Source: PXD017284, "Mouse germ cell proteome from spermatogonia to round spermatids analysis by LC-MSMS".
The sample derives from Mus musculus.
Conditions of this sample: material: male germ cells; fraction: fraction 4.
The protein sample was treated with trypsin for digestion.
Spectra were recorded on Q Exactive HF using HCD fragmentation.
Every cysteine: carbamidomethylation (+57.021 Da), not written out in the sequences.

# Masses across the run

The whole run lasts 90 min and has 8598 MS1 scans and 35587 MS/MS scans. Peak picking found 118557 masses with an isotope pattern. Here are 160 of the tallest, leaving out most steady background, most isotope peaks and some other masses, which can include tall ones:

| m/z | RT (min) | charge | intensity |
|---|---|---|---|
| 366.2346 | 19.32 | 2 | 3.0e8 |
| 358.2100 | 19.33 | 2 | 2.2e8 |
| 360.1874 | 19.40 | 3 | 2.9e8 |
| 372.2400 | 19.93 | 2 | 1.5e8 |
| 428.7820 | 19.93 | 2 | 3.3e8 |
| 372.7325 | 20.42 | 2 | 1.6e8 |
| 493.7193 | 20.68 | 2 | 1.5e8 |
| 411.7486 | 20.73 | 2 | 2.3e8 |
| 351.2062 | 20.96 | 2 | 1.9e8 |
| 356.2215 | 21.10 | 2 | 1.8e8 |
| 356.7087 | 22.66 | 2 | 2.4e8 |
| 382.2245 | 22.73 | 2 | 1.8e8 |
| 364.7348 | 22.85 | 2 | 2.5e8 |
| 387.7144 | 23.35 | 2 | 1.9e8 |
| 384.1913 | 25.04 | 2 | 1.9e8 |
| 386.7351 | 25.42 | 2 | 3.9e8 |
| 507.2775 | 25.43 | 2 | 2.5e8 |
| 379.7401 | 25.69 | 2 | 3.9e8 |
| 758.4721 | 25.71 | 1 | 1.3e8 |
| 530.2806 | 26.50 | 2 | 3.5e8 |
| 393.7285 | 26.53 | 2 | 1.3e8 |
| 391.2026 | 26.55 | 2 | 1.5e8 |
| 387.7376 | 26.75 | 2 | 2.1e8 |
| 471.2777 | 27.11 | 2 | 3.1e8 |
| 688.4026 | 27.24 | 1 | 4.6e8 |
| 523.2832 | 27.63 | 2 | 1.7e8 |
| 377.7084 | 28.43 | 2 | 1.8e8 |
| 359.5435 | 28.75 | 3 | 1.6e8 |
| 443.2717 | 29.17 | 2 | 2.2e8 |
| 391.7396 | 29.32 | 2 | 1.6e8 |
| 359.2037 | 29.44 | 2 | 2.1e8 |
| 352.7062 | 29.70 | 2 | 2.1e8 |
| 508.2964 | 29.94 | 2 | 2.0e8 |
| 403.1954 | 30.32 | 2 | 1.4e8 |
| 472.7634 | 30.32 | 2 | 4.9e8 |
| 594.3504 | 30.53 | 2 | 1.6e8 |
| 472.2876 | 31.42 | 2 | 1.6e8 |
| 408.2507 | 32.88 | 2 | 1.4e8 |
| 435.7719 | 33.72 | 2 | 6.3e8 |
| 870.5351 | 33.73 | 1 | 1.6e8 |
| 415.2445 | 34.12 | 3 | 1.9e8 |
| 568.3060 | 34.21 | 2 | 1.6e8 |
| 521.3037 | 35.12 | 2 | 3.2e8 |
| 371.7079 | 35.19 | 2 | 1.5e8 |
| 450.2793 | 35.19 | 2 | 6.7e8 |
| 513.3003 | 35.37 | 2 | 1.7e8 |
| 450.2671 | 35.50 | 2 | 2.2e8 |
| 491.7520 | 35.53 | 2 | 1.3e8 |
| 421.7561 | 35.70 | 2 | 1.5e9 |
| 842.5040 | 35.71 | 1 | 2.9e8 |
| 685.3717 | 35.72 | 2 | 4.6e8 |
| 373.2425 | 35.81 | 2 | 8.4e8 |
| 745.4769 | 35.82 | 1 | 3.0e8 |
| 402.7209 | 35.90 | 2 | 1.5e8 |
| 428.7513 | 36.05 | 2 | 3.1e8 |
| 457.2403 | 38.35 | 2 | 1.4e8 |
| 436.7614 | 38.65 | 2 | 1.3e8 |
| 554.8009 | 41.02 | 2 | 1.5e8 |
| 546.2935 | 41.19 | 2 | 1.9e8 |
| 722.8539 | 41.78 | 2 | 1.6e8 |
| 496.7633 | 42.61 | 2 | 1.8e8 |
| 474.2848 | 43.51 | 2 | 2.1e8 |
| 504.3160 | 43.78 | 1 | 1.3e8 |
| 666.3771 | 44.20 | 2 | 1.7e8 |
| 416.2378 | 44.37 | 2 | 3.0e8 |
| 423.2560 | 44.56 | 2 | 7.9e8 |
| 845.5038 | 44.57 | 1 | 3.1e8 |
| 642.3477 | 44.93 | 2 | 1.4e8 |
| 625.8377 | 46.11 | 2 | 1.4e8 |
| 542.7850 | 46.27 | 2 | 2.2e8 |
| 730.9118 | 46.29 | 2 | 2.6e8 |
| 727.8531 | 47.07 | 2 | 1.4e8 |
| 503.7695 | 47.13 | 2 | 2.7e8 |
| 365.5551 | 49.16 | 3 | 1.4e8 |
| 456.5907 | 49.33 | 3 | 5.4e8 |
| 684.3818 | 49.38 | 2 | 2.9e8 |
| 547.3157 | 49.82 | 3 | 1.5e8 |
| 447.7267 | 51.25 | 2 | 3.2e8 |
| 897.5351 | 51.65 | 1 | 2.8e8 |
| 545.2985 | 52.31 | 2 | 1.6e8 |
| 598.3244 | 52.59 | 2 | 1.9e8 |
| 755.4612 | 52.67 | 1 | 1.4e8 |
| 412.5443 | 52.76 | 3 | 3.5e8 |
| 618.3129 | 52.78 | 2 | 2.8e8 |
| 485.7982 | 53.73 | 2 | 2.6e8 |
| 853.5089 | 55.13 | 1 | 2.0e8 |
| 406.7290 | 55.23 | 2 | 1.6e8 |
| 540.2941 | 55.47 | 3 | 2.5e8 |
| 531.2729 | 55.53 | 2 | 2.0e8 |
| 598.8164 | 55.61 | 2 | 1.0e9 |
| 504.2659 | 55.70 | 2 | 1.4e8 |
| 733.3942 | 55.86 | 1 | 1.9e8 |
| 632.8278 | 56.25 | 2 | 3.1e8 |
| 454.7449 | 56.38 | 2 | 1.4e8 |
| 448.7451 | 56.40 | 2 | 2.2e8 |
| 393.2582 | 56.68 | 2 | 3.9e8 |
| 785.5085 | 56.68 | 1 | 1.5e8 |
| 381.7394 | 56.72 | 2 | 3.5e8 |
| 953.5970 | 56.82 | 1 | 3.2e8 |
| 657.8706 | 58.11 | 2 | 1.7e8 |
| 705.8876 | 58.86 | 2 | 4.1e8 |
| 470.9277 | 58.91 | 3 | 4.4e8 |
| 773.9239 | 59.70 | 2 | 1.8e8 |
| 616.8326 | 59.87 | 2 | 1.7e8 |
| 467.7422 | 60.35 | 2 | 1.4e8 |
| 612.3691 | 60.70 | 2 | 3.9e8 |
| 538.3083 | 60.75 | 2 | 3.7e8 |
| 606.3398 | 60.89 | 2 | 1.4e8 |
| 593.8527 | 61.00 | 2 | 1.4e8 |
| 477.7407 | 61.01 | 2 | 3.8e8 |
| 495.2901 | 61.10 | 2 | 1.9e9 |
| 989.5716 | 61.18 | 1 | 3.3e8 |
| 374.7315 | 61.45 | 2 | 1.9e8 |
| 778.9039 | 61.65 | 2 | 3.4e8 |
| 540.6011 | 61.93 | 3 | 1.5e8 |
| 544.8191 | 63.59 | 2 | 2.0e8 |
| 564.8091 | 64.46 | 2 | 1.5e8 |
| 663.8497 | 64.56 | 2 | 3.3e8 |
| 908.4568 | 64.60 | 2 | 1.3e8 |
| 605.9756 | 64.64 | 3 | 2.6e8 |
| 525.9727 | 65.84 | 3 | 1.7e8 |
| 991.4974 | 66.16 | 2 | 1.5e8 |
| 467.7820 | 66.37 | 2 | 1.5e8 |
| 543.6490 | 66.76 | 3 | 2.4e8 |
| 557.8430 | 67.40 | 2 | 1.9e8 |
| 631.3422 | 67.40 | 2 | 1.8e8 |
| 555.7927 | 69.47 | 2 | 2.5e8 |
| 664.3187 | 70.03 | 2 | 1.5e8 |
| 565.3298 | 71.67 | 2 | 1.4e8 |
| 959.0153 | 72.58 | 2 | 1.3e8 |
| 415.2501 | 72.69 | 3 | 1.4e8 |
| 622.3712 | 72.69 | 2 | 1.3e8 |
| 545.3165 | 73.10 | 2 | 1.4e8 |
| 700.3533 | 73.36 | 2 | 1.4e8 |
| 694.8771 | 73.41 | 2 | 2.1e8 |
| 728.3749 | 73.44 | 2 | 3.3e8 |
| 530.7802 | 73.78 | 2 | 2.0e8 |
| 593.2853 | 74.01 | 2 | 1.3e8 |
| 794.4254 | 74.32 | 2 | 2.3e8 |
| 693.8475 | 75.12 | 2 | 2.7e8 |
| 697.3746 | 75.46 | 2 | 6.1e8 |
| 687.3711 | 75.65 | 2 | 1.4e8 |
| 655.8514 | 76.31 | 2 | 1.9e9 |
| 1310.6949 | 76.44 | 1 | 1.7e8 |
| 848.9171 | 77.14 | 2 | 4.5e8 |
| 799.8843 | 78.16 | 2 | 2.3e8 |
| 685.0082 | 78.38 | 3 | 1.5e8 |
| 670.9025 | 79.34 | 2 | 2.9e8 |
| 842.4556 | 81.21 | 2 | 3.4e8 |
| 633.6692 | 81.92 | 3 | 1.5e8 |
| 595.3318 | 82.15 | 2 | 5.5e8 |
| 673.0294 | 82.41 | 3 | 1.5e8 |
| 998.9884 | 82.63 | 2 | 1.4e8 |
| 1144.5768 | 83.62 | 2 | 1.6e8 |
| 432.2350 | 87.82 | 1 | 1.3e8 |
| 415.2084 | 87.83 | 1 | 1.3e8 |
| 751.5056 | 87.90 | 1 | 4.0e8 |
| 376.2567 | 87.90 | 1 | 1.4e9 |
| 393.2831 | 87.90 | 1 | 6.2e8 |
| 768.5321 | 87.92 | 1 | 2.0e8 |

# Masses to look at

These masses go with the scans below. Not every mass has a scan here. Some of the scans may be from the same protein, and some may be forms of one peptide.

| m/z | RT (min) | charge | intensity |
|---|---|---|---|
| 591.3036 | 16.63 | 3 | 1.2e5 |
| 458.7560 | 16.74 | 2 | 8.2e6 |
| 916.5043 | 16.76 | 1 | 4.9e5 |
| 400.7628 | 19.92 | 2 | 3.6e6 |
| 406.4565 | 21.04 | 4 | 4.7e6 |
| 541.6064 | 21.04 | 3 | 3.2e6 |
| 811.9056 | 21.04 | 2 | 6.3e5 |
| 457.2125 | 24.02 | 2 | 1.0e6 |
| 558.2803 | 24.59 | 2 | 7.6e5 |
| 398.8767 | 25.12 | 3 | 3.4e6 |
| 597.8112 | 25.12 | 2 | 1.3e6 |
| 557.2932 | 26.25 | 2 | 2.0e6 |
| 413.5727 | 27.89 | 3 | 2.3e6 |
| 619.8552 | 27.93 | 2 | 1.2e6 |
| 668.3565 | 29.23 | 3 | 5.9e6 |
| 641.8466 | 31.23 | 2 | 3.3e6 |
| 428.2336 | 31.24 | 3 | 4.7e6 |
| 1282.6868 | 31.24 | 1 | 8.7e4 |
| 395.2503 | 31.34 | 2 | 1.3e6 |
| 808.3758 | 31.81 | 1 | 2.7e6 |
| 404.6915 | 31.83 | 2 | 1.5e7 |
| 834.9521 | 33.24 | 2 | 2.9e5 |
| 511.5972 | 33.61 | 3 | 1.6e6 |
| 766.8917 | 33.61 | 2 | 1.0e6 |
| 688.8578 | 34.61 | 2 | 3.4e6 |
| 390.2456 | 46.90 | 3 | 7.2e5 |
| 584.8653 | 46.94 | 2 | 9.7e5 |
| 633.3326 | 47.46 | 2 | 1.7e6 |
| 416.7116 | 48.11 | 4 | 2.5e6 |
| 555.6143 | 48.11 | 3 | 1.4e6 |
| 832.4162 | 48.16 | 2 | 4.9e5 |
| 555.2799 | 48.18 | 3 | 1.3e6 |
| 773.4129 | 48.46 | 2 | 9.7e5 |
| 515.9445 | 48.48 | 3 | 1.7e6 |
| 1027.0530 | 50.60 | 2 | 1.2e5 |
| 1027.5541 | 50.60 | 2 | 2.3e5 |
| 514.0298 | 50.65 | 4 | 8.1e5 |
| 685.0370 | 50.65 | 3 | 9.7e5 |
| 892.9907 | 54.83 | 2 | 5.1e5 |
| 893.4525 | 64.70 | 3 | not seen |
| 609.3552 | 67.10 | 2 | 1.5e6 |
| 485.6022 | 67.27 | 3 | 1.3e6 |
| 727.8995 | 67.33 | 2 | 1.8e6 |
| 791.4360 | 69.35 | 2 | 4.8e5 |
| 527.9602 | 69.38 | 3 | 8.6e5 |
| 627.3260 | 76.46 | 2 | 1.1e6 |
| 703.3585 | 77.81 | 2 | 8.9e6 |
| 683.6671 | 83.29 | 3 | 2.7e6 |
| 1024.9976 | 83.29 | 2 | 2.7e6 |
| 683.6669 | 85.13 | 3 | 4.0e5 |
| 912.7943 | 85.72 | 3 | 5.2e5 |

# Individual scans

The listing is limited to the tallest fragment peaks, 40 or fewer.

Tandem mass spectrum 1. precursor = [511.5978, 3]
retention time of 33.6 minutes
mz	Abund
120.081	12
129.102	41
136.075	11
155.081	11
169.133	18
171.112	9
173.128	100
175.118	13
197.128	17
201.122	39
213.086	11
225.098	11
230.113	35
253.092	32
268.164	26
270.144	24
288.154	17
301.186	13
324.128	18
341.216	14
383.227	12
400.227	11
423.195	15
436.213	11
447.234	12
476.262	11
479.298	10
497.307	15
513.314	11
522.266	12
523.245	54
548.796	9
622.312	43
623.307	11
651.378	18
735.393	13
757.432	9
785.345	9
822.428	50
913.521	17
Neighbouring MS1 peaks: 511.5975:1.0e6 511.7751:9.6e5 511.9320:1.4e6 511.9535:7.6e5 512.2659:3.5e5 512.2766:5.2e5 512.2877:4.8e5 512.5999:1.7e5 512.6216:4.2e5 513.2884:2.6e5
Fragment matches: y2 230.113, b7 651.378, b5 497.307, immonium F 120.081, y2-NH3 213.086, b5-H2O 479.298, y7 785.345
Assignment: KTPVAPGPPSHFSPN
Estimated confidence: high, 85%
Alternative assignments: something unlisted, very low, 15%
Source protein: E3 ubiquitin/ISG15 ligase TRIM25 (Trim25, Q61510)

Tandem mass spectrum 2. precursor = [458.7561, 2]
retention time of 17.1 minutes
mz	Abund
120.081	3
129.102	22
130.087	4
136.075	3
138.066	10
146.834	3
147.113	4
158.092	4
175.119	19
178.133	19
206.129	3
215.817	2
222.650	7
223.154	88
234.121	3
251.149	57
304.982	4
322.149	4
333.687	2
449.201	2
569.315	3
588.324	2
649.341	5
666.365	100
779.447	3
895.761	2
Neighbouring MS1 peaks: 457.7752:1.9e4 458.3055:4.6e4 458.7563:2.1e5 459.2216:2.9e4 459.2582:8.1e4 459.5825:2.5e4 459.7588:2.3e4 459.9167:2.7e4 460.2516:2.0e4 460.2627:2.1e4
Fragment matches: y6 666.365, a2 223.154, b2 251.149, y1 175.119, y6-NH3 649.341, internal PSH 322.149, y1-NH3 158.092, y7 779.447, y5 569.315, y6²⁺ 333.687
Assignment: HLPSHIGR
Estimated confidence: very high, 99%
Source protein: Ribosomal L1 domain-containing protein 1 (Rsl1d1, Q8BVY0)

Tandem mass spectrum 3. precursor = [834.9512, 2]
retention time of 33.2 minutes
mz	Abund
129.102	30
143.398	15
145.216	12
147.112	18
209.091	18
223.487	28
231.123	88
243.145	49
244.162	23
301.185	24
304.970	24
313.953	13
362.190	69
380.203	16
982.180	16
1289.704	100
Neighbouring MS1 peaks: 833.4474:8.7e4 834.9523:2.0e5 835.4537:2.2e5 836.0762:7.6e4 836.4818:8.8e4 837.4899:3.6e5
Fragment matches: y12 1289.704, b3-H2O 362.190, b2 243.145, y1-H2O 129.102, y1 147.112, b3 380.203
Assignment: NKHPVEVVYLSGAQK
Estimated confidence: low, 60%
Alternative assignments: something unlisted, low, 40%
Source protein: Putative pre-mRNA-splicing factor ATP-dependent RNA helicase DHX32 (Dhx32, Q8BZS9), if the peptide is right

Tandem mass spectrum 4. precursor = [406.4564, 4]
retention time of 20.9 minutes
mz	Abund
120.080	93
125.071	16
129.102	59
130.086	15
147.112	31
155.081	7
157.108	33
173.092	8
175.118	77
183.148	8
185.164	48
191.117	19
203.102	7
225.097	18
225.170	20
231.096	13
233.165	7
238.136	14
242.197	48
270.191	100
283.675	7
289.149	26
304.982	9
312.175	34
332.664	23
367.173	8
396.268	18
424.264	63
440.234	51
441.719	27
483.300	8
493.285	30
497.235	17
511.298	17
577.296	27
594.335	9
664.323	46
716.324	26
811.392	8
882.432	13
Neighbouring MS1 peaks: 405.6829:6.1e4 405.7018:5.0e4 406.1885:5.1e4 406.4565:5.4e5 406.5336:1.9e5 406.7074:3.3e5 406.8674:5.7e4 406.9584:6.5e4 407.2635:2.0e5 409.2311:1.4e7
Fragment matches: b2 270.191, immonium F 120.080, y1 175.118, b4 424.264, y3 440.234, a2 242.197, y5 664.323, y2 312.175, y1-H2O 157.108, b5-H2O 493.285, y4 577.296, y7²⁺ 441.719, y4²⁺ 289.149, y5²⁺ 332.664, a4 396.268, internal SH 225.097, y8-H2O²⁺ 497.235, b5 511.298, internal TE 231.096, y7 882.432, b6-H2O 594.335, a5 483.300, y6 811.392, internal TE-CO 203.102, internal PG 155.081
Assignment: RIPGSTEAFSHQHR
Estimated confidence: very high, 99%
Source protein: Paired amphipathic helix protein Sin3a (Sin3a, Q60520)

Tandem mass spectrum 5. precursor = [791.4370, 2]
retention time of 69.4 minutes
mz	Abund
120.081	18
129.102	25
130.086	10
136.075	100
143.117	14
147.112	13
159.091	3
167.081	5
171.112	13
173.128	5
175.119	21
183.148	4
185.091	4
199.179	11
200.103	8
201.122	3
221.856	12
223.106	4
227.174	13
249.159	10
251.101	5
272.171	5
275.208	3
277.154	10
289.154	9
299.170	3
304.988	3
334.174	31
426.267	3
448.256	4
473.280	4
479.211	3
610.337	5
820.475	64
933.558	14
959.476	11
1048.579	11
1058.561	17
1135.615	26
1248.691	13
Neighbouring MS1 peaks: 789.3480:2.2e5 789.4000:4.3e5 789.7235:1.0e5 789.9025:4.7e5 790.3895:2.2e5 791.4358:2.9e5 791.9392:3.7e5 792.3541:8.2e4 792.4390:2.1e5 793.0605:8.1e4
Fragment matches: immonium Y 136.075, y7 820.475, b3 334.174, y10 1135.615, y1 175.119, y8 933.558, a2 143.117, y11 1248.691, b2 171.112, y9 1048.579, internal LY-CO 249.159, internal LY 277.154, y5 610.337, internal LS-CO 173.128, y4 473.280, internal YLSD 479.211, internal LS 201.122, internal NAL 299.170
Assignment: GLYLSDIPIHNALR
Estimated confidence: very high, 99%
Source protein: Guanylate cyclase soluble subunit alpha-1 (Gucy1a1, Q9ERL9)

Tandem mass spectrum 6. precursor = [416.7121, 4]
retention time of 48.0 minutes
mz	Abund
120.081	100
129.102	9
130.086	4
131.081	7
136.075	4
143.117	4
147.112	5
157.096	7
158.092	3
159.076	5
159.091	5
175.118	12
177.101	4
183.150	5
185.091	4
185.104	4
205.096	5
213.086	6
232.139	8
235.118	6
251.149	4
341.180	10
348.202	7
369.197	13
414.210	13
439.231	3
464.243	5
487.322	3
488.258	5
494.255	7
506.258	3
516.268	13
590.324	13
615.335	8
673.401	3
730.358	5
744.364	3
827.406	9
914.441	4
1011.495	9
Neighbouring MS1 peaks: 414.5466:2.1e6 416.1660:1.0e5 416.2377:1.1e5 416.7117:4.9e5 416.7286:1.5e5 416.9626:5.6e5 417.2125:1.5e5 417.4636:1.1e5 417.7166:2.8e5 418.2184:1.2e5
Fragment matches: immonium F 120.081, y7²⁺ 414.210, y3 369.197, y4 516.268, y1 175.118, y9 1011.495, y7 827.406, y2 232.139, y5 615.335, internal PLH 348.202, internal PS-CO 157.096, internal GT-CO 131.081, internal HP 235.118, internal PD 213.086, y6 730.358, b2 205.096, internal GT 159.076, a2 177.101, internal PS 185.091, internal LH 251.149, y8 914.441, y3²⁺ 185.104, y9²⁺ 506.258, y1-NH3 158.092
Assignment: FGTPLHPSPDVFHGR
Estimated confidence: very high, 99%
Source protein: NEDD4-binding protein 2-like 2 (N4bp2l2, Q8JZS6)

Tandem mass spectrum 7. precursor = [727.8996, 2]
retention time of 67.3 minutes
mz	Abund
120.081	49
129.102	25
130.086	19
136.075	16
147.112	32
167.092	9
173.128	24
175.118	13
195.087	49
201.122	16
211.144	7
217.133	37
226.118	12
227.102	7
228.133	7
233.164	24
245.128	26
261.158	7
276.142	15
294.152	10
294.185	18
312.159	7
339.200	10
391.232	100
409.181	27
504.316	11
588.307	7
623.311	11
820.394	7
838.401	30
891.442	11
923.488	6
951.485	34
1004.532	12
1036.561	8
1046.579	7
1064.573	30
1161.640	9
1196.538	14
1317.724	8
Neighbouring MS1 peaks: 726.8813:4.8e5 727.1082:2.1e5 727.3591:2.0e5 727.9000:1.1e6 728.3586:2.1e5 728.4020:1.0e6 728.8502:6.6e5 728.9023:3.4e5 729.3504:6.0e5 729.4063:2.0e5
Fragment matches: y3 391.232, b2 195.087, immonium F 120.081, internal PF-CO 217.133, b9 951.485, y1 147.112, b10 1064.573, b8 838.401, b4 409.181, internal PF 245.128, y1-H2O 129.102, internal IS-CO 173.128, y1-NH3 130.086, internal IS 201.122, b3-H2O 276.142, b6 623.311, y4 504.316, b3 294.152, a2 167.092, y12 1317.724, b6²⁺ 312.159, internal IP 211.144, b8-H2O 820.394, a9 923.488
Assignment: HGVN(+0.98)TISQIIPFK
Estimated confidence: very high, 99%
Source protein: Ribosomal L1 domain-containing protein 1 (Rsl1d1, Q8BVY0)

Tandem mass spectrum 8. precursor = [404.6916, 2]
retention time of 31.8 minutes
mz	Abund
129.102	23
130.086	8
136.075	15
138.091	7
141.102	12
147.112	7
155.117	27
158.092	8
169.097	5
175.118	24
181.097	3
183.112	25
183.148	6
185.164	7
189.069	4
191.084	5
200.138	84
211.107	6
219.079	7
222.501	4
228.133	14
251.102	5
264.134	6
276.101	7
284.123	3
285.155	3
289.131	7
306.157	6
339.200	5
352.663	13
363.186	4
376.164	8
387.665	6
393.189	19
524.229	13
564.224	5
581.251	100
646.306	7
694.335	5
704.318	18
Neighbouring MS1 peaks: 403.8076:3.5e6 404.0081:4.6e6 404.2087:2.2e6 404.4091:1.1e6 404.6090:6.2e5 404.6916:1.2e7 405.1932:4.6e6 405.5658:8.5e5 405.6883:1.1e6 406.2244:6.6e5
Fragment matches: y5 581.251, a2 200.138, y1 175.118, y3 393.189, b2 228.133, y4 524.229, y1-NH3 158.092, y3-NH3 376.164, y2-NH3 289.131, internal GMS 276.101, internal MS 219.079, b2-NH3 211.107, y2 306.157, y6 694.335, internal MS-CO 191.084, y5-NH3 564.224, internal GM 189.069, b3 285.155
Assignment: NLGMSMR
Estimated confidence: very high, 99%
Source protein: Zinc finger matrin-type protein 2 (Zmat2, Q9CPW7)

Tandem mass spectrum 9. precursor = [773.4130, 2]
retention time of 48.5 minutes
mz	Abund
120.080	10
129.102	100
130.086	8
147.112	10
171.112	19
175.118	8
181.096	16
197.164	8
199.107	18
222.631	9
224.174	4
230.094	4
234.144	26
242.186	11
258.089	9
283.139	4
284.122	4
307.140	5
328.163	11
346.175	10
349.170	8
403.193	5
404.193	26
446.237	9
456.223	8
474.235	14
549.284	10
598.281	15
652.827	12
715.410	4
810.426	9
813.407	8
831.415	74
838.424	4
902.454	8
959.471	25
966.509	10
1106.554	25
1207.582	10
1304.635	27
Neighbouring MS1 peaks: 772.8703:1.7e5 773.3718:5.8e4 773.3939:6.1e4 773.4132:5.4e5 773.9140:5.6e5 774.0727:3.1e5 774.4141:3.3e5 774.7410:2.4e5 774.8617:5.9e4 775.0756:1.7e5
Fragment matches: y1-H2O 129.102, y8 831.415, y13 1304.635, y2 234.144, y10 959.471, y11 1106.554, internal PT-CO 171.112, internal PT 199.107, internal PT-H2O 181.096, internal PGQSLD 598.281, internal PTFGA 474.235, y13²⁺ 652.827, b2 242.186, internal PTF-H2O 328.163, immonium F 120.080, internal PTF 346.175, y1 147.112, y12 1207.582, y5 549.284, y1-NH3 130.086, y3 349.170, y9 902.454, y8-H2O 813.407, internal PTFG 403.193, b2-H2O 224.174, internal PGQ 283.139, b7 715.410
Assignment: KLPTFGAPGQSLDSK
Estimated confidence: very high, 99%
Source protein: E3 ubiquitin/ISG15 ligase TRIM25 (Trim25, Q61510)

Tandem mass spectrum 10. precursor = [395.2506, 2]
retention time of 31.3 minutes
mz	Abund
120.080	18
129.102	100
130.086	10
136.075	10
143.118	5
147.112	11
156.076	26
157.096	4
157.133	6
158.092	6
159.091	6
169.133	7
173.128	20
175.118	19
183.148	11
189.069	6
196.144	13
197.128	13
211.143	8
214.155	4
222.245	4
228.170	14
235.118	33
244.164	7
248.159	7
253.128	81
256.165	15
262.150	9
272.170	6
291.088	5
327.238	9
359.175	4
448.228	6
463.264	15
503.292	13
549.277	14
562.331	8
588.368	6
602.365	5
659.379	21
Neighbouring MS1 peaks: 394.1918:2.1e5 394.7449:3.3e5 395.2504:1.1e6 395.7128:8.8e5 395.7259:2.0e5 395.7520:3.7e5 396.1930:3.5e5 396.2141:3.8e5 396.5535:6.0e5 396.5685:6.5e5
Fragment matches: y2 253.128, y2-H2O 235.118, y1 156.076, y4 463.264, b2 228.170, b3 327.238, b2-NH3 211.143, y5 562.331
Assignment: VKVPLPH
Estimated confidence: high, 90%
Source protein: Ribosomal L1 domain-containing protein 1 (Rsl1d1, Q8BVY0)

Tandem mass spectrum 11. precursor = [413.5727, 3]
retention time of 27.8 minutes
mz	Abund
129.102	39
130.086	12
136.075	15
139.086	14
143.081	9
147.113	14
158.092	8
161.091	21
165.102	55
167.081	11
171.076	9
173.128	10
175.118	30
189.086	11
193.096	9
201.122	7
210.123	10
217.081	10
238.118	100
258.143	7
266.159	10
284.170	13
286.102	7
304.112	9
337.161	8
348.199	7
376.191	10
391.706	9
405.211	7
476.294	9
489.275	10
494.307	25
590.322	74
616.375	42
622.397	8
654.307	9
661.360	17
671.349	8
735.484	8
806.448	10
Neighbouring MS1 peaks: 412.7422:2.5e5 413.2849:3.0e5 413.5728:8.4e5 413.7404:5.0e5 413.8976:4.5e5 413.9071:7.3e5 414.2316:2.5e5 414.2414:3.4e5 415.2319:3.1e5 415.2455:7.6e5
Fragment matches: y1-H2O 129.102, y4 494.307, a2 161.091, y1 147.113, y2 284.170, y1-NH3 130.086, b2 189.086, y2-H2O 266.159, b2-H2O 171.076, y4-H2O 476.294, y6 735.484, y5 622.397
Assignment: TSTDVLKPLHK
Estimated confidence: very high, 98%
Source protein: NEDD4-binding protein 2-like 2 (N4bp2l2, Q8JZS6)

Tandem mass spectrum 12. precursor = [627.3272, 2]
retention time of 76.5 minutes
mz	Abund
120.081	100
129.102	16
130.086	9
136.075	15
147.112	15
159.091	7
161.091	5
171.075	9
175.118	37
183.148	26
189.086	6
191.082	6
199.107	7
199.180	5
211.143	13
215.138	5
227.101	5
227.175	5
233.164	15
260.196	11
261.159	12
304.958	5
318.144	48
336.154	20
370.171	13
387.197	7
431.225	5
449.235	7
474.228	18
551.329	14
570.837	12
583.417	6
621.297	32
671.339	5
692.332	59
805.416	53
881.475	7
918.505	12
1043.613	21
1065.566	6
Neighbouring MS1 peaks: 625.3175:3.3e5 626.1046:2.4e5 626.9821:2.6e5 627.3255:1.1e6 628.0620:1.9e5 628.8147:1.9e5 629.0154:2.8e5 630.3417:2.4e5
Fragment matches: immonium F 120.081, y6 692.332, y7 805.416, b3-H2O 318.144, y1 175.118, y5 621.297, b3 336.154, y4 474.228, internal FL-CO 233.164, y3-NH3 370.171, y8 918.505, internal FL 261.159, b2-H2O 171.075, b4 449.235, y3 387.197, y9 1065.566, b2 189.086, a2 161.091, internal LL-CO 199.180, b4-H2O 431.225, internal LL 227.175
Assignment: STFLLAFSPDR
Estimated confidence: very high, 99%
Source protein: Activating molecule in BECN1-regulated autophagy protein 1 (Ambra1, A2AH22)
Probable second peptide in the scan: LPPEFSPLIIK [z=2] - y1 147.112, b2 211.143, y2 260.196, y5 583.417, b6 671.339, b8 881.475, y9 1043.613

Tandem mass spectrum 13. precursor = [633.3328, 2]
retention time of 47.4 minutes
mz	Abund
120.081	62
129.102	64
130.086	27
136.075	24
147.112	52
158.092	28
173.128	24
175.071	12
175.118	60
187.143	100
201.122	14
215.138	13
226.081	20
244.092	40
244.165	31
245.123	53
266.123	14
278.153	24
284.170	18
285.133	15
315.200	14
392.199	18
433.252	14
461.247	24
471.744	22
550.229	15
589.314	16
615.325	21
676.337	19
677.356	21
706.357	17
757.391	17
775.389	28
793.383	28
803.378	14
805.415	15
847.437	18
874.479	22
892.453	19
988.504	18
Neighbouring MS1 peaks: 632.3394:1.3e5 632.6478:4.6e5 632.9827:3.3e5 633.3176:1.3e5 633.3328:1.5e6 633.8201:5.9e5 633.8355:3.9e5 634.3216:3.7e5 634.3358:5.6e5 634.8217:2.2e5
Fragment matches: y1-H2O 129.102, y1 147.112, y1-NH3 130.086, y2 278.153, b4 461.247, b8 874.479, y8²⁺ 471.744, y6 677.356, b6 676.337, y3 392.199, b9 988.504, b7-H2O 757.391, b5 589.314, y7 805.415, a4 433.252
Assignment: (-17.03)-QLVHQSVVNMK
Estimated confidence: very high, 99%
Source protein: Cyclin-dependent kinase 12 (Cdk12, Q14AX6)
Probable second peptide in the scan: SSSLVSPYMAPK [z=2] - b2 175.071, y2 244.165, y3 315.200, y6 706.357, y7 793.383, y8 892.453

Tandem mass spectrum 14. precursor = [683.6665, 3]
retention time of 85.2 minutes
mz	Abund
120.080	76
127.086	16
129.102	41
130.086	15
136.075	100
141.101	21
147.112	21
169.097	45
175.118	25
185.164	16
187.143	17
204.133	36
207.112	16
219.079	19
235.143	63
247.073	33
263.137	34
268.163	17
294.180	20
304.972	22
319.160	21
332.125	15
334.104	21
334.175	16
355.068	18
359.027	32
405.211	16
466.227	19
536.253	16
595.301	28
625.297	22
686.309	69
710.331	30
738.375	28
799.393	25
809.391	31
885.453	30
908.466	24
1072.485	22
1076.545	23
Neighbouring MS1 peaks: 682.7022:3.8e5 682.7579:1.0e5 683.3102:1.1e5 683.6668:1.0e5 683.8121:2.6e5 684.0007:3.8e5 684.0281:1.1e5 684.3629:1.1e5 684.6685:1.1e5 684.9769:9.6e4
Fragment matches: immonium Y 136.075, immonium F 120.080, y6 686.309, a2 235.143, y1-H2O 129.102, y2 204.133, b2 263.137, y7 799.393, y10 1072.485, y3 319.160, y1 147.112, y4 466.227, b4 405.211, b5 536.253, b3 334.175, y1-NH3 130.086
Assignment: YVAAMVLSAAGDTLGYFN(+0.98)GK
Estimated confidence: very high, 99%
Source protein: ADP-ribosylhydrolase ARH1 (Adprh, P54923)

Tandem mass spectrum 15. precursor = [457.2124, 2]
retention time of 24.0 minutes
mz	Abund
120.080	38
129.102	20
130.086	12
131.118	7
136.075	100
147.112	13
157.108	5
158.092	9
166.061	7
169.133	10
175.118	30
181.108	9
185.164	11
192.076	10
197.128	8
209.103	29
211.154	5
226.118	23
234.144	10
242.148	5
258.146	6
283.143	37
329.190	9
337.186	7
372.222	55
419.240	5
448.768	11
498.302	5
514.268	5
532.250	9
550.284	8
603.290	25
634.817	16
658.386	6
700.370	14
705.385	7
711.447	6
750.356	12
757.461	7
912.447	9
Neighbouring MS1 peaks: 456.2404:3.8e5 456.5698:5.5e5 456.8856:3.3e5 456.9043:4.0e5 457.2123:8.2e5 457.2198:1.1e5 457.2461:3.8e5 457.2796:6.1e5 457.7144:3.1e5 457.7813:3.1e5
Fragment matches: immonium Y 136.075, y3 372.222, immonium F 120.080, a2 283.143, y5 603.290, internal PQ 226.118, y1-H2O 129.102, y1 147.112, y1-NH3 130.086, y6 750.356, y4 532.250, y2-NH3 258.146
Assignment: YFACPQK
Estimated confidence: very high, 99%
Source protein: Terminal uridylyltransferase 4 (Tut4, B2RX14)

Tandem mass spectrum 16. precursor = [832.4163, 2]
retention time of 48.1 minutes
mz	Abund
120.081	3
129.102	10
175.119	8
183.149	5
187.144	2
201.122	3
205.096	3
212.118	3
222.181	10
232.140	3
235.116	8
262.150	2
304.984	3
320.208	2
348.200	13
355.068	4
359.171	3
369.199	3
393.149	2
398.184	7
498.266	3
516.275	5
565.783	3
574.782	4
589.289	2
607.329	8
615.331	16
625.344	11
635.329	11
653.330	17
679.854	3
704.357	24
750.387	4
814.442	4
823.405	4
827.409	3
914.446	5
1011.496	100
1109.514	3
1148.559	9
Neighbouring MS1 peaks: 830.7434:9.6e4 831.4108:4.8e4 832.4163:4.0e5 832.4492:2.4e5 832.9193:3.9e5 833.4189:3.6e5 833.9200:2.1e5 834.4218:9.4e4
Same neutral mass as scan 6, in a different charge state and at about the same time. Recurring here: that scan's b2, y1, y2, y3, y5, y7, y8 and y9.
Fragment matches: y9 1011.496, b6 653.330, y5 615.331, internal PLH 348.200, b6-H2O 635.329, a6 625.344, b11 1148.559, internal HP 235.116, y1 175.119, y8 914.446, b5 516.275, b11²⁺ 574.782, prec-H2O²⁺ 823.405, b7 750.387, y7 827.409, y3 369.199, b11-H2O²⁺ 565.783, immonium F 120.081, y2 232.140, b2 205.096, y12²⁺ 679.854, b5-H2O 498.266
Assignment: FGTPLHPSPDVFHGR
Estimated confidence: very high, 99%
Source protein: NEDD4-binding protein 2-like 2 (N4bp2l2, Q8JZS6)

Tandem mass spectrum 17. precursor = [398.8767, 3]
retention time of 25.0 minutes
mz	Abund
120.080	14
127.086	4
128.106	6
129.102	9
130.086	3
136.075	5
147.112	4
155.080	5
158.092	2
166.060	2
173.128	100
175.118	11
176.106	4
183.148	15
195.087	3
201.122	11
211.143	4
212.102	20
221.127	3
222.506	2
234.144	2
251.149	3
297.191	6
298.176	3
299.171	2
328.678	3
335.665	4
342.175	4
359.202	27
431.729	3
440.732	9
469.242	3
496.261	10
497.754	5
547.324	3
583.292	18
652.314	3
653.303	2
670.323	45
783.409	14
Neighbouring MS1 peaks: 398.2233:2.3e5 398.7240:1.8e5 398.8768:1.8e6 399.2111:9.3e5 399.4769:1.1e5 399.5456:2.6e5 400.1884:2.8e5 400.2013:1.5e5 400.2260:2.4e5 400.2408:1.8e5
Fragment matches: a2 173.128, y6 670.323, y3 359.202, internal GGP 212.102, y5 583.292, internal PL-CO 183.148, y7 783.409, b2 201.122, y1 175.118, y4 496.261, y8²⁺ 440.732, y10²⁺ 497.754, internal GP 155.080, internal GP-CO 127.086, y6²⁺ 335.665, y3-NH3 342.175, internal PL 211.143, y6-H2O 652.314, internal PLS 298.176, y9²⁺ 469.242, y8-H2O²⁺ 431.729, y6-NH3 653.303, y1-NH3 158.092
Assignment: SLGGPLSSHPSR
Estimated confidence: very high, 99%
Source protein: Activating molecule in BECN1-regulated autophagy protein 1 (Ambra1, A2AH22)

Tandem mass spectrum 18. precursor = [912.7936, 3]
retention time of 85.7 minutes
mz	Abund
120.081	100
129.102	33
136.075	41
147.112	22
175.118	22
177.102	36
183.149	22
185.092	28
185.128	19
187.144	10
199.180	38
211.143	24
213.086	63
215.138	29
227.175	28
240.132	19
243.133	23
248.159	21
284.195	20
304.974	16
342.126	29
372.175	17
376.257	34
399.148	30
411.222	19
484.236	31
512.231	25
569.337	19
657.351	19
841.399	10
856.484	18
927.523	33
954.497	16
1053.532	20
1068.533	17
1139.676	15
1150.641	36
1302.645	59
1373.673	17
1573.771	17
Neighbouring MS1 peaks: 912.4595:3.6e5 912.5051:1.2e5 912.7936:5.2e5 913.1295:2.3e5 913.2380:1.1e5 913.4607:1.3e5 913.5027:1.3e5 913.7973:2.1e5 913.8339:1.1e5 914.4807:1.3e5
Fragment matches: immonium F 120.081, y11 1302.645, immonium Y 136.075, a2 177.102, y1-H2O 129.102, internal PDEG 399.148, internal PDE 342.126, internal PDEGI 512.231, y1 147.112, y2 248.159, internal GIL 284.195, y3 411.222, y9 1068.533, y12 1373.673, y8 954.497, y7 841.399
Assignment: GFPDEGILAVYSLAPHNLGEMLYTK with an M+1 precursor
Estimated confidence: high, 90%
Source protein: Activating molecule in BECN1-regulated autophagy protein 1 (Ambra1, A2AH22)

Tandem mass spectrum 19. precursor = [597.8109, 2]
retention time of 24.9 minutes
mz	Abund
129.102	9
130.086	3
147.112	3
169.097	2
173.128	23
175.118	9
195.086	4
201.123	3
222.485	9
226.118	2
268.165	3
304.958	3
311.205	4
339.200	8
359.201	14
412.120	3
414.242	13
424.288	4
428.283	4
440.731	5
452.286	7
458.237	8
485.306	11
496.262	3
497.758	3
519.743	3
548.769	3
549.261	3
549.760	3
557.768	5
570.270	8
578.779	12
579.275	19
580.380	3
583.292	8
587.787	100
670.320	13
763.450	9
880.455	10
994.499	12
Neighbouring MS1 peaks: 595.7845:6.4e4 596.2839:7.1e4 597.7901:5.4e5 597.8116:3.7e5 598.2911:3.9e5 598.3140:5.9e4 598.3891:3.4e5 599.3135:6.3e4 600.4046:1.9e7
The same neutral mass as scan 17, at another charge and at about the same time. Recurring here: scan 17's b2, y1, y3, y4, y5, y6, y8²⁺ and y10²⁺.
Fragment matches: a2 173.128, y3 359.201, y6 670.320, y10 994.499, y8 880.455, y1 175.118, y5 583.292, b10-H2O²⁺ 458.237, y8²⁺ 440.731, b2 201.123, y10²⁺ 497.758, y4 496.262, internal GPL 268.165
Assignment: SLGGPLSSHPSR
Estimated confidence: very high, 99%
Source protein: Activating molecule in BECN1-regulated autophagy protein 1 (Ambra1, A2AH22)

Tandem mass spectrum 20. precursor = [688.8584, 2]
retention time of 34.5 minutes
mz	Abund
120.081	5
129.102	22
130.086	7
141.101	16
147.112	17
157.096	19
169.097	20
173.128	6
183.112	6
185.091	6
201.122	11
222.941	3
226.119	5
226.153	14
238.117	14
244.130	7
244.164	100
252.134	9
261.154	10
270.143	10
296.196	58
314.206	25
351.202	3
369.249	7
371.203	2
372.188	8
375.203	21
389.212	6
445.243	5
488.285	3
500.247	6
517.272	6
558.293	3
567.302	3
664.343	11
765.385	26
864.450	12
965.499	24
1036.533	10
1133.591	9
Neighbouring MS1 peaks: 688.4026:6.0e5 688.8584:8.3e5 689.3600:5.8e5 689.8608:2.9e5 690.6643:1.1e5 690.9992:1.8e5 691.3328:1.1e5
Fragment matches: y6 765.385, y8 965.499, a2 129.102, b2 157.096, y1 147.112, y7 864.450, y5 664.343, y9 1036.533, y2 261.154, internal PAT 270.143, internal PAT-H2O 252.134, y10 1133.591, y3-NH3 372.188, b3 244.130, y1-NH3 130.086, y4-NH3 500.247, y4 517.272, y3 389.212, b3-H2O 226.119, immonium F 120.081, y10²⁺ 567.302, y10-H2O²⁺ 558.293, y3-H2O 371.203
Assignment: VGSPATVTFQQNK
Estimated confidence: very high, 99%
Source protein: Bromodomain PHD finger transcription factor (Bptf, A2A654)

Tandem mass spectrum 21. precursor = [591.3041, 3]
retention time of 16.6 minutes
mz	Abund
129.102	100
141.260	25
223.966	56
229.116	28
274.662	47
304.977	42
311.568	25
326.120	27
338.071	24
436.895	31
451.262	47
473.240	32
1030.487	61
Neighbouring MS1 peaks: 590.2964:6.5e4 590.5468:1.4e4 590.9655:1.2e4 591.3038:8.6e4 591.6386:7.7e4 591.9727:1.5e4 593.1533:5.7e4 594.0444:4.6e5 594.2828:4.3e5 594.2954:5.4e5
Fragment matches: y12 1030.487, b4 451.262, b5²⁺ 274.662, y5 473.240
Assignment: KQPPPPPPASGSSASGPGR
Estimated confidence: low, 60%
Alternative assignments: something unlisted, low, 40%
Source protein: Bromodomain PHD finger transcription factor (Bptf, A2A654), if the peptide is right

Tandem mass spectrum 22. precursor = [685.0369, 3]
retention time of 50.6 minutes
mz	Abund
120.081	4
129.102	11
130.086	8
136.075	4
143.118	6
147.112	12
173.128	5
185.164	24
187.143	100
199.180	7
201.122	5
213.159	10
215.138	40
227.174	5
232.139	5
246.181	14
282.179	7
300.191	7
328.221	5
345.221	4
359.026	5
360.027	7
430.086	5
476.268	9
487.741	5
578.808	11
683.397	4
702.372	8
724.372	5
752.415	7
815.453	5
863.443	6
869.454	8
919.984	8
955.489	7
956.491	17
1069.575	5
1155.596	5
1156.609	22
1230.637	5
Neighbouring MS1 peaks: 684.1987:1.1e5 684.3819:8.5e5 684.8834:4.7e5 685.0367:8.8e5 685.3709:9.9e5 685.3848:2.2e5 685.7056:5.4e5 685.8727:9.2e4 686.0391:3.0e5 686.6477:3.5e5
Fragment matches: a2 187.143, b2 215.138, y2 246.181, y1 147.112, y1-H2O 129.102, y4 476.268, y1-NH3 130.086, y16²⁺ 919.984, y6 752.415, internal LL-CO 199.180, y15²⁺ 863.443, b3 328.221, y10 1230.637, b13-NH3²⁺ 724.372, internal LL 227.174, immonium Y 136.075
Assignment: TLLASTHVNHNIYITEVK
Estimated confidence: high, 90%
Source protein: Activating molecule in BECN1-regulated autophagy protein 1 (Ambra1, A2AH22)
Probable second peptide in the scan: VISLSGEHSIIGR [z=2] - b2 213.159, y2 232.139, b3 300.191, y3 345.221, y9 955.489, y11 1155.596

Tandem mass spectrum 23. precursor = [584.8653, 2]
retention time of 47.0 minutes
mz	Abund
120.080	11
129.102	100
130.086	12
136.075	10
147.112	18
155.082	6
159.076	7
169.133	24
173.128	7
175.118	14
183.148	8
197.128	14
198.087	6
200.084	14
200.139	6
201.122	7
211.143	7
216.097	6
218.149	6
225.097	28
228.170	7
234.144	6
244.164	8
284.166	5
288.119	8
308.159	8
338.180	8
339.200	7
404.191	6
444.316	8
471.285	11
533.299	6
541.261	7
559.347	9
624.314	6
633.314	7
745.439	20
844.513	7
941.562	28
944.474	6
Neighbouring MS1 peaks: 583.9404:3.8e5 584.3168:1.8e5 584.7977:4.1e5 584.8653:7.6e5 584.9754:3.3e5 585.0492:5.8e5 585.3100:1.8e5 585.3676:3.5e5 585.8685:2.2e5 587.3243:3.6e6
Fragment matches: y1-H2O 129.102, y9 941.562, y7 745.439, y1 147.112, y1-NH3 130.086, y9²⁺ 471.285, y5 559.347, y4 444.316, y2-NH3 201.122, y8 844.513, b2 228.170, b2-NH3 211.143, y2 218.149, y2-H2O 200.139
Assignment: KVPVSVN(+0.98)LLAK
Estimated confidence: very high, 98%
Source protein: Ribosomal L1 domain-containing protein 1 (Rsl1d1, Q8BVY0)

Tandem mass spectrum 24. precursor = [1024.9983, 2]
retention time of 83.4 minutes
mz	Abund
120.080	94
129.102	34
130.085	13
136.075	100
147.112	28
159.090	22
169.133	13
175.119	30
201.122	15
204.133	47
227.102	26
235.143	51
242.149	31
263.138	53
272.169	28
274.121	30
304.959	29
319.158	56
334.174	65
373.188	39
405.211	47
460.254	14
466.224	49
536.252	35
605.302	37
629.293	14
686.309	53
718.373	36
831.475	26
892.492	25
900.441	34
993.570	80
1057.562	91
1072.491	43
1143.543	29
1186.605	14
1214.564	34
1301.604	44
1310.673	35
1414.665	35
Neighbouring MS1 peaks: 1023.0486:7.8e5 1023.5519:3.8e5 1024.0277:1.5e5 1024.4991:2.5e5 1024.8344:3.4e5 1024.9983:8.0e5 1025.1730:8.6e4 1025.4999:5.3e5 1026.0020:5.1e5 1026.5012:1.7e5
The same neutral mass as scan 14, in a different charge state, but 2 min earlier. Shared peaks include that scan's b4, b5, y1, y2, y3, y4, y6 and y10.
Fragment matches: immonium Y 136.075, immonium F 120.080, b3 334.174, y3 319.158, b2 263.138, y6 686.309, a2 235.143, y4 466.224, b4 405.211, y2 204.133, y13 1301.604, y10 1072.491, internal VAAM 373.188, y14 1414.665, b5 536.252, y8 900.441, y12 1214.564, y1-H2O 129.102, internal VAA 242.149, internal AAM 274.121, y1 147.112, internal LS 201.122, y5 629.293, y1-NH3 130.085
Assignment: YVAAMVLSAAGDTLGYFN(+0.98)GK
Estimated confidence: very high, 99%
Source protein: ADP-ribosylhydrolase ARH1 (Adprh, P54923)

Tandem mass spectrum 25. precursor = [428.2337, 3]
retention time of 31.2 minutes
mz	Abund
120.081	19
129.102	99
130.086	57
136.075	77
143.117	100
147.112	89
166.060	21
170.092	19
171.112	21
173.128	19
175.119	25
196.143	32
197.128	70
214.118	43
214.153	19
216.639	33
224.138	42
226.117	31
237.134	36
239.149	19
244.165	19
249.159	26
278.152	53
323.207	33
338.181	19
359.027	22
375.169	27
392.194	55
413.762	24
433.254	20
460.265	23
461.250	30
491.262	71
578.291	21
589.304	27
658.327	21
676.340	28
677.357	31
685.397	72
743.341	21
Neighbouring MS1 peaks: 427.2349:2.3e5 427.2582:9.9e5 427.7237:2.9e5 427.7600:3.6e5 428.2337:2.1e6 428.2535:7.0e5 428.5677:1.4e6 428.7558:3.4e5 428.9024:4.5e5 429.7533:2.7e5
Compared with scan 13, this peptide measures about 17.03 Da heavier. The peaks in common include that scan's y1, y2, y3 and y6.
Fragment matches: y1-H2O 129.102, y1 147.112, y4 491.262, y1-NH3 130.086, y3 392.194, y2 278.152, b2-H2O 224.138, b3-H2O 323.207, y6 677.357, b4-NH3 461.250, b6-NH3 676.340, b5-NH3 589.304, y3-NH3 375.169, b4-H2O 460.265, a2 214.153, b6-H2O²⁺ 338.181
Assignment: QLVHQSVVNMK
Estimated confidence: very high, 99%
Source protein: Cyclin-dependent kinase 12 (Cdk12, Q14AX6)

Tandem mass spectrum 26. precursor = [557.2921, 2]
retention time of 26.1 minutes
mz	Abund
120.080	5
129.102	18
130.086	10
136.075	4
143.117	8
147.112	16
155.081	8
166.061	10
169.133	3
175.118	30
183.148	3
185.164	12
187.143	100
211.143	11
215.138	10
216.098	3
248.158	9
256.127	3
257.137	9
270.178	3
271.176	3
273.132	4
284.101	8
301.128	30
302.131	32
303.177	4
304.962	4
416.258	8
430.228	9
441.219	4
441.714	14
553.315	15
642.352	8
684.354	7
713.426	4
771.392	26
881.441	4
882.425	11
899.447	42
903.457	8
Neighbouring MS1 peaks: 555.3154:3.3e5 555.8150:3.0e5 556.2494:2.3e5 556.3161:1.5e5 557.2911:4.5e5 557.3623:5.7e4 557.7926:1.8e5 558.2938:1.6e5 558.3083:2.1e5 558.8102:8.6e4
Fragment matches: a2 187.143, y7 899.447, y1 175.118, y6 771.392, y4 553.315, y7-NH3²⁺ 441.714, y7-NH3 882.425, b2 215.138, b4 430.228, y3 416.258, y5 684.354, y7-H2O²⁺ 441.219, y2 303.177, y7-H2O 881.441, internal QS 216.098
Assignment: TIQSMHLQR
Estimated confidence: very high, 99%
Source protein: Rho GTPase-activating protein 12 (Arhgap12, Q8C0D4)

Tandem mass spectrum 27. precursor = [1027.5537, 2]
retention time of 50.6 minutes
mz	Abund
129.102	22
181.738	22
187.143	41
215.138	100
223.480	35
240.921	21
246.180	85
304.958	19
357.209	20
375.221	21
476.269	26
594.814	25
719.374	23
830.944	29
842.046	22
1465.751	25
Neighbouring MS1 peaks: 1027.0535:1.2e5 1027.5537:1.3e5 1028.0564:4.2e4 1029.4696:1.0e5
Fragment matches: b2 215.138, y2 246.180, a2 187.143, b15-H2O²⁺ 830.944, y4 476.269, y1-H2O 129.102, y3 375.221, y3-H2O 357.209
Assignment: TLLASTHVNHNIYITEVK with an M+1 precursor
Estimated confidence: high, 90%
Source protein: Activating molecule in BECN1-regulated autophagy protein 1 (Ambra1, A2AH22)

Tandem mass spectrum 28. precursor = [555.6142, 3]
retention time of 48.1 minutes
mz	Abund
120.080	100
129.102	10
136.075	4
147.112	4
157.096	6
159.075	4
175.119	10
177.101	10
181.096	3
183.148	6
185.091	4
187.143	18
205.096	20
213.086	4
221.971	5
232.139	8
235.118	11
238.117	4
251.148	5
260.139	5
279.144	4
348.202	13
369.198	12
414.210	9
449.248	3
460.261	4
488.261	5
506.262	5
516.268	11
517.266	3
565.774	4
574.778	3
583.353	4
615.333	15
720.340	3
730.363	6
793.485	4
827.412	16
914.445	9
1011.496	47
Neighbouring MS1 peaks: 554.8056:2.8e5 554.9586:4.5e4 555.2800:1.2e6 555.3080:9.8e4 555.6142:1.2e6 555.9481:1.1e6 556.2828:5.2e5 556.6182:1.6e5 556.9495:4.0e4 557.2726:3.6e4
Fragment matches: immonium F 120.080, y9 1011.496, b2 205.096, y7 827.412, y5 615.333, internal PLH 348.202, y3 369.198, y4 516.268, internal HP 235.118, a2 177.101, y1 175.119, y8 914.445, y7²⁺ 414.210, y2 232.139, y6 730.363, internal PS-CO 157.096, y14³⁺ 506.262, internal LH 251.148, internal GT 159.075, internal PS 185.091, internal PD 213.086, y10²⁺ 574.778, internal TPLH 449.248
Assignment: FGTPLHPSPDVFHGR with an M+1 precursor
Estimated confidence: very high, 99%
Source protein: NEDD4-binding protein 2-like 2 (N4bp2l2, Q8JZS6)

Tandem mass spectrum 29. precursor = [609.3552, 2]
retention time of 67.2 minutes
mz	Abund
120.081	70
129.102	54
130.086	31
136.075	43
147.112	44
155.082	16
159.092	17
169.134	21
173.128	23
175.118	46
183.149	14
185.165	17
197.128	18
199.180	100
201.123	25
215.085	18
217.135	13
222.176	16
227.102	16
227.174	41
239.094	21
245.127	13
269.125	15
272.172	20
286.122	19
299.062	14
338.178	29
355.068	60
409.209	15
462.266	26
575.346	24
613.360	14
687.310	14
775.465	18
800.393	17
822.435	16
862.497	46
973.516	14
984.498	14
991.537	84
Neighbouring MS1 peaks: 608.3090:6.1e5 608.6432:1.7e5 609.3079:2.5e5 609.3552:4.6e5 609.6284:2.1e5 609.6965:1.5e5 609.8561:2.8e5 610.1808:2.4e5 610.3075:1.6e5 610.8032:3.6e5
Fragment matches: a2 199.180, y9 991.537, y1 175.118, y8 862.497, b2 227.174, y4 462.266, y5 575.346, y7 775.465, y2-NH3 245.127
Assignment: LLESSLISLSR
Estimated confidence: very high, 99%
Source protein: Activating molecule in BECN1-regulated autophagy protein 1 (Ambra1, A2AH22)

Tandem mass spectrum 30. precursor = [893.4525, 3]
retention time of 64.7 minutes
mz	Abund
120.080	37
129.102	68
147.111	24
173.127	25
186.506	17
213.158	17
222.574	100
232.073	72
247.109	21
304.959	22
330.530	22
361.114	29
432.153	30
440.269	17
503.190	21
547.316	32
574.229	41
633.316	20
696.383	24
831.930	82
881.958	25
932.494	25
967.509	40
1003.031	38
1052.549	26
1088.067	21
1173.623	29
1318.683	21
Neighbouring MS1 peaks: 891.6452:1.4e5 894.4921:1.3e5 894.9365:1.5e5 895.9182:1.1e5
Fragment matches: y17²⁺ 831.930, b2 232.073, b6 574.229, y20²⁺ 967.509, y21²⁺ 1003.031, y10²⁺ 547.316, b4 432.153, b3 361.114, y6 696.383, b5 503.190
Assignment: CAEAAAVAATVPGSGVGDAGLRPPMVPR with an M+1 precursor
Estimated confidence: high, 90%
Source protein: Lysophosphatidylcholine acyltransferase 2 (Lpcat2, Q8BYI6)

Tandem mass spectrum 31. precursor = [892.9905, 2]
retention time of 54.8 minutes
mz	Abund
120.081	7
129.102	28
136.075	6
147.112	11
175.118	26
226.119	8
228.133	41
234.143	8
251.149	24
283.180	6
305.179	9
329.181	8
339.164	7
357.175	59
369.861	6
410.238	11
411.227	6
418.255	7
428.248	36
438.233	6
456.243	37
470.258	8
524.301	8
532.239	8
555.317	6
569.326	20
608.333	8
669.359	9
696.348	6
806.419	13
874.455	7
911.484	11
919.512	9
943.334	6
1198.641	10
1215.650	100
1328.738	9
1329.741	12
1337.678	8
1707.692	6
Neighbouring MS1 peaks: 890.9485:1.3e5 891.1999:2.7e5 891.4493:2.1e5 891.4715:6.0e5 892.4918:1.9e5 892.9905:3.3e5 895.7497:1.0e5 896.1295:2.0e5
Fragment matches: y11 1215.650, b4 357.175, b3 228.133, b5 456.243, a5 428.248, y1-H2O 129.102, internal LH 251.149, b6 569.326, y7 806.419, y12+i 1329.741, internal LPQA 410.238, y1 147.112, y3 305.179, y12 1328.738, y6 669.359, y8 919.512, a4 329.181, y2 234.143, internal PQ 226.119, y11²⁺ 608.333, b4-H2O 339.164, y5 555.317, b5-H2O 438.233
Assignment: GGLEVLPQALHNHLASK with an M+1 precursor
Estimated confidence: very high, 99%
Source protein: Protoporphyrinogen oxidase (Ppox, P51175)

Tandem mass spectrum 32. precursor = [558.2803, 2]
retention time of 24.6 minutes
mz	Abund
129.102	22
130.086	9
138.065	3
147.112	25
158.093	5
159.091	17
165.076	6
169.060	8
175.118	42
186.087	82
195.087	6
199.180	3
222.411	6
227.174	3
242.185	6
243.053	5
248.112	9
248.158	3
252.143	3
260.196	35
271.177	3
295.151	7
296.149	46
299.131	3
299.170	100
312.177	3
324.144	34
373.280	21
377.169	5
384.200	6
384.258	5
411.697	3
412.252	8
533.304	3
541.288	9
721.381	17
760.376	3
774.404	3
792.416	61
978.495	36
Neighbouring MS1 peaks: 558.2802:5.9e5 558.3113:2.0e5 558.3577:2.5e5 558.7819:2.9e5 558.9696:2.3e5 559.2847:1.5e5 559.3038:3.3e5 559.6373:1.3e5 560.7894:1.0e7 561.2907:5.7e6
Fragment matches: y8 792.416, a2 296.149, y1 175.118, y9 978.495, b2 324.144, immonium W 159.091, y7 721.381, b3-H2O 377.169, y1-NH3 158.093, y5 533.304, y2-NH3 271.177, y8-H2O 774.404
Assignment: HWASTGTSLR
Estimated confidence: very high, 99%
Source protein: Hereditary hemochromatosis protein homolog (Hfe, P70387)

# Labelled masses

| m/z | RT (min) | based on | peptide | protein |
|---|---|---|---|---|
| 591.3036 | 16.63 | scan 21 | KQPPPPPPASGSSASGPGR (uncertain) | Bptf, if the peptide is right |
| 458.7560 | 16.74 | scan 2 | HLPSHIGR | Rsl1d1 |
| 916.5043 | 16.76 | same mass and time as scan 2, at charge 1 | HLPSHIGR | Rsl1d1 |
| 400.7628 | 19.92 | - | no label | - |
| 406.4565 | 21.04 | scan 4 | RIPGSTEAFSHQHR | Sin3a |
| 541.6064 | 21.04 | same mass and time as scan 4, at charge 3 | RIPGSTEAFSHQHR | Sin3a |
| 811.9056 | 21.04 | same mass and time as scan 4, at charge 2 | RIPGSTEAFSHQHR | Sin3a |
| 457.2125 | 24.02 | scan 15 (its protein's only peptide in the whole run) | YFACPQK | Tut4 (rests on one peptide) |
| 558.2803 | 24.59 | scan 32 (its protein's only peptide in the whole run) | HWASTGTSLR | Hfe (rests on one peptide) |
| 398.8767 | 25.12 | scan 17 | SLGGPLSSHPSR | Ambra1 |
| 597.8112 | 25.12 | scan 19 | SLGGPLSSHPSR | Ambra1 |
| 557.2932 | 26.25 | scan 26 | TIQSMHLQR | Arhgap12 |
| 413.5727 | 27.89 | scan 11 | TSTDVLKPLHK | N4bp2l2 |
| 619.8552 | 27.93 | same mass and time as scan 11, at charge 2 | TSTDVLKPLHK | N4bp2l2 |
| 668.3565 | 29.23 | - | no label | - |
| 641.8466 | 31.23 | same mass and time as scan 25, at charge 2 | QLVHQSVVNMK | Cdk12 |
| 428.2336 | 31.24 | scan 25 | QLVHQSVVNMK | Cdk12 |
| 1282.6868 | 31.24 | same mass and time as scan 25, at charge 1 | QLVHQSVVNMK | Cdk12 |
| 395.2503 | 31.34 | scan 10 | VKVPLPH | Rsl1d1 |
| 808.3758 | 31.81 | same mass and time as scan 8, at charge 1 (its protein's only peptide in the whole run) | NLGMSMR | Zmat2 (rests on one peptide) |
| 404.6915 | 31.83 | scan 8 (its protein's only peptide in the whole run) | NLGMSMR | Zmat2 (rests on one peptide) |
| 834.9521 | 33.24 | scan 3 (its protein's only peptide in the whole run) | NKHPVEVVYLSGAQK (uncertain) | Dhx32, if the peptide is right (rests on one peptide) |
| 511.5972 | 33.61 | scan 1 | KTPVAPGPPSHFSPN | Trim25 |
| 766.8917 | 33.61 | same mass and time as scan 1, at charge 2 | KTPVAPGPPSHFSPN | Trim25 |
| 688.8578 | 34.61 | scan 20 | VGSPATVTFQQNK | Bptf |
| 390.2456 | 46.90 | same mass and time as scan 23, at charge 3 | KVPVSVN(+0.98)LLAK | Rsl1d1 |
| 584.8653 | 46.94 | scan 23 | KVPVSVN(+0.98)LLAK | Rsl1d1 |
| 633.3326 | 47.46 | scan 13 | (-17.03)-QLVHQSVVNMK | Cdk12 |
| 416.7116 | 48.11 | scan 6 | FGTPLHPSPDVFHGR | N4bp2l2 |
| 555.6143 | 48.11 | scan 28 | FGTPLHPSPDVFHGR with an M+1 precursor | N4bp2l2 |
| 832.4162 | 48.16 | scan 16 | FGTPLHPSPDVFHGR | N4bp2l2 |
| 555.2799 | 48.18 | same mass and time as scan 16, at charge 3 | FGTPLHPSPDVFHGR | N4bp2l2 |
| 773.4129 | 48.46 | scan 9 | KLPTFGAPGQSLDSK | Trim25 |
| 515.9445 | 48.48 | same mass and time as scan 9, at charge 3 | KLPTFGAPGQSLDSK | Trim25 |
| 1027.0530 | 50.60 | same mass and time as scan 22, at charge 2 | TLLASTHVNHNIYITEVK | Ambra1 |
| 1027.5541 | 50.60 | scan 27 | TLLASTHVNHNIYITEVK with an M+1 precursor | Ambra1 |
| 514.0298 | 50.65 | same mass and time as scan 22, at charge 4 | TLLASTHVNHNIYITEVK | Ambra1 |
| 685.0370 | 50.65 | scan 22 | TLLASTHVNHNIYITEVK | Ambra1 |
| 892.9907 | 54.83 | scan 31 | GGLEVLPQALHNHLASK with an M+1 precursor | Ppox |
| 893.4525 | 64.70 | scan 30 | CAEAAAVAATVPGSGVGDAGLRPPMVPR with an M+1 precursor | Lpcat2 |
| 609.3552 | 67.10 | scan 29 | LLESSLISLSR | Ambra1 |
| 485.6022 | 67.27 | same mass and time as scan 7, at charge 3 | HGVN(+0.98)TISQIIPFK | Rsl1d1 |
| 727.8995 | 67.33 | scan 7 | HGVN(+0.98)TISQIIPFK | Rsl1d1 |
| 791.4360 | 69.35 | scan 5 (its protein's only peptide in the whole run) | GLYLSDIPIHNALR | Gucy1a1 (rests on one peptide) |
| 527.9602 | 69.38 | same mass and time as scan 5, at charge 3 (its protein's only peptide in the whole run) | GLYLSDIPIHNALR | Gucy1a1 (rests on one peptide) |
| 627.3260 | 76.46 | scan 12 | STFLLAFSPDR | Ambra1 |
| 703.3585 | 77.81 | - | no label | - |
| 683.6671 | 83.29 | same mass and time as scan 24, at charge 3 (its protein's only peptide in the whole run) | YVAAMVLSAAGDTLGYFN(+0.98)GK | Adprh (rests on one peptide) |
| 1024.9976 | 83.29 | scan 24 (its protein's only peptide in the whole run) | YVAAMVLSAAGDTLGYFN(+0.98)GK | Adprh (rests on one peptide) |
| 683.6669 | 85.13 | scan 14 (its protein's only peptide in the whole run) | YVAAMVLSAAGDTLGYFN(+0.98)GK | Adprh (rests on one peptide) |
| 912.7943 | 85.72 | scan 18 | GFPDEGILAVYSLAPHNLGEMLYTK with an M+1 precursor | Ambra1 |

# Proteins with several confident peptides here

- Scans 1 and 9: 2 peptides of E3 ubiquitin/ISG15 ligase TRIM25 (Trim25, Q61510). These scans cover residues 392-421 of its 634 residues.
- Scans 2, 7, 10 and 23: 4 peptides of Ribosomal L1 domain-containing protein 1 (Rsl1d1, Q8BVY0). These scans cover residues 80-86, 120-132, 163-170 and 177-187 of its 452 residues.
- Scans 6, 11, 16 and 28: 2 peptides of NEDD4-binding protein 2-like 2 (N4bp2l2, Q8JZS6). These scans cover residues 73-83 and 287-301 of its 575 residues.
- Scans 12, 17, 18, 19, 22, 27 and 29: 5 peptides of Activating molecule in BECN1-regulated autophagy protein 1 (Ambra1, A2AH22). These scans cover residues 55-83, 395-406, 694-704 and 915-939 of its 1300 residues.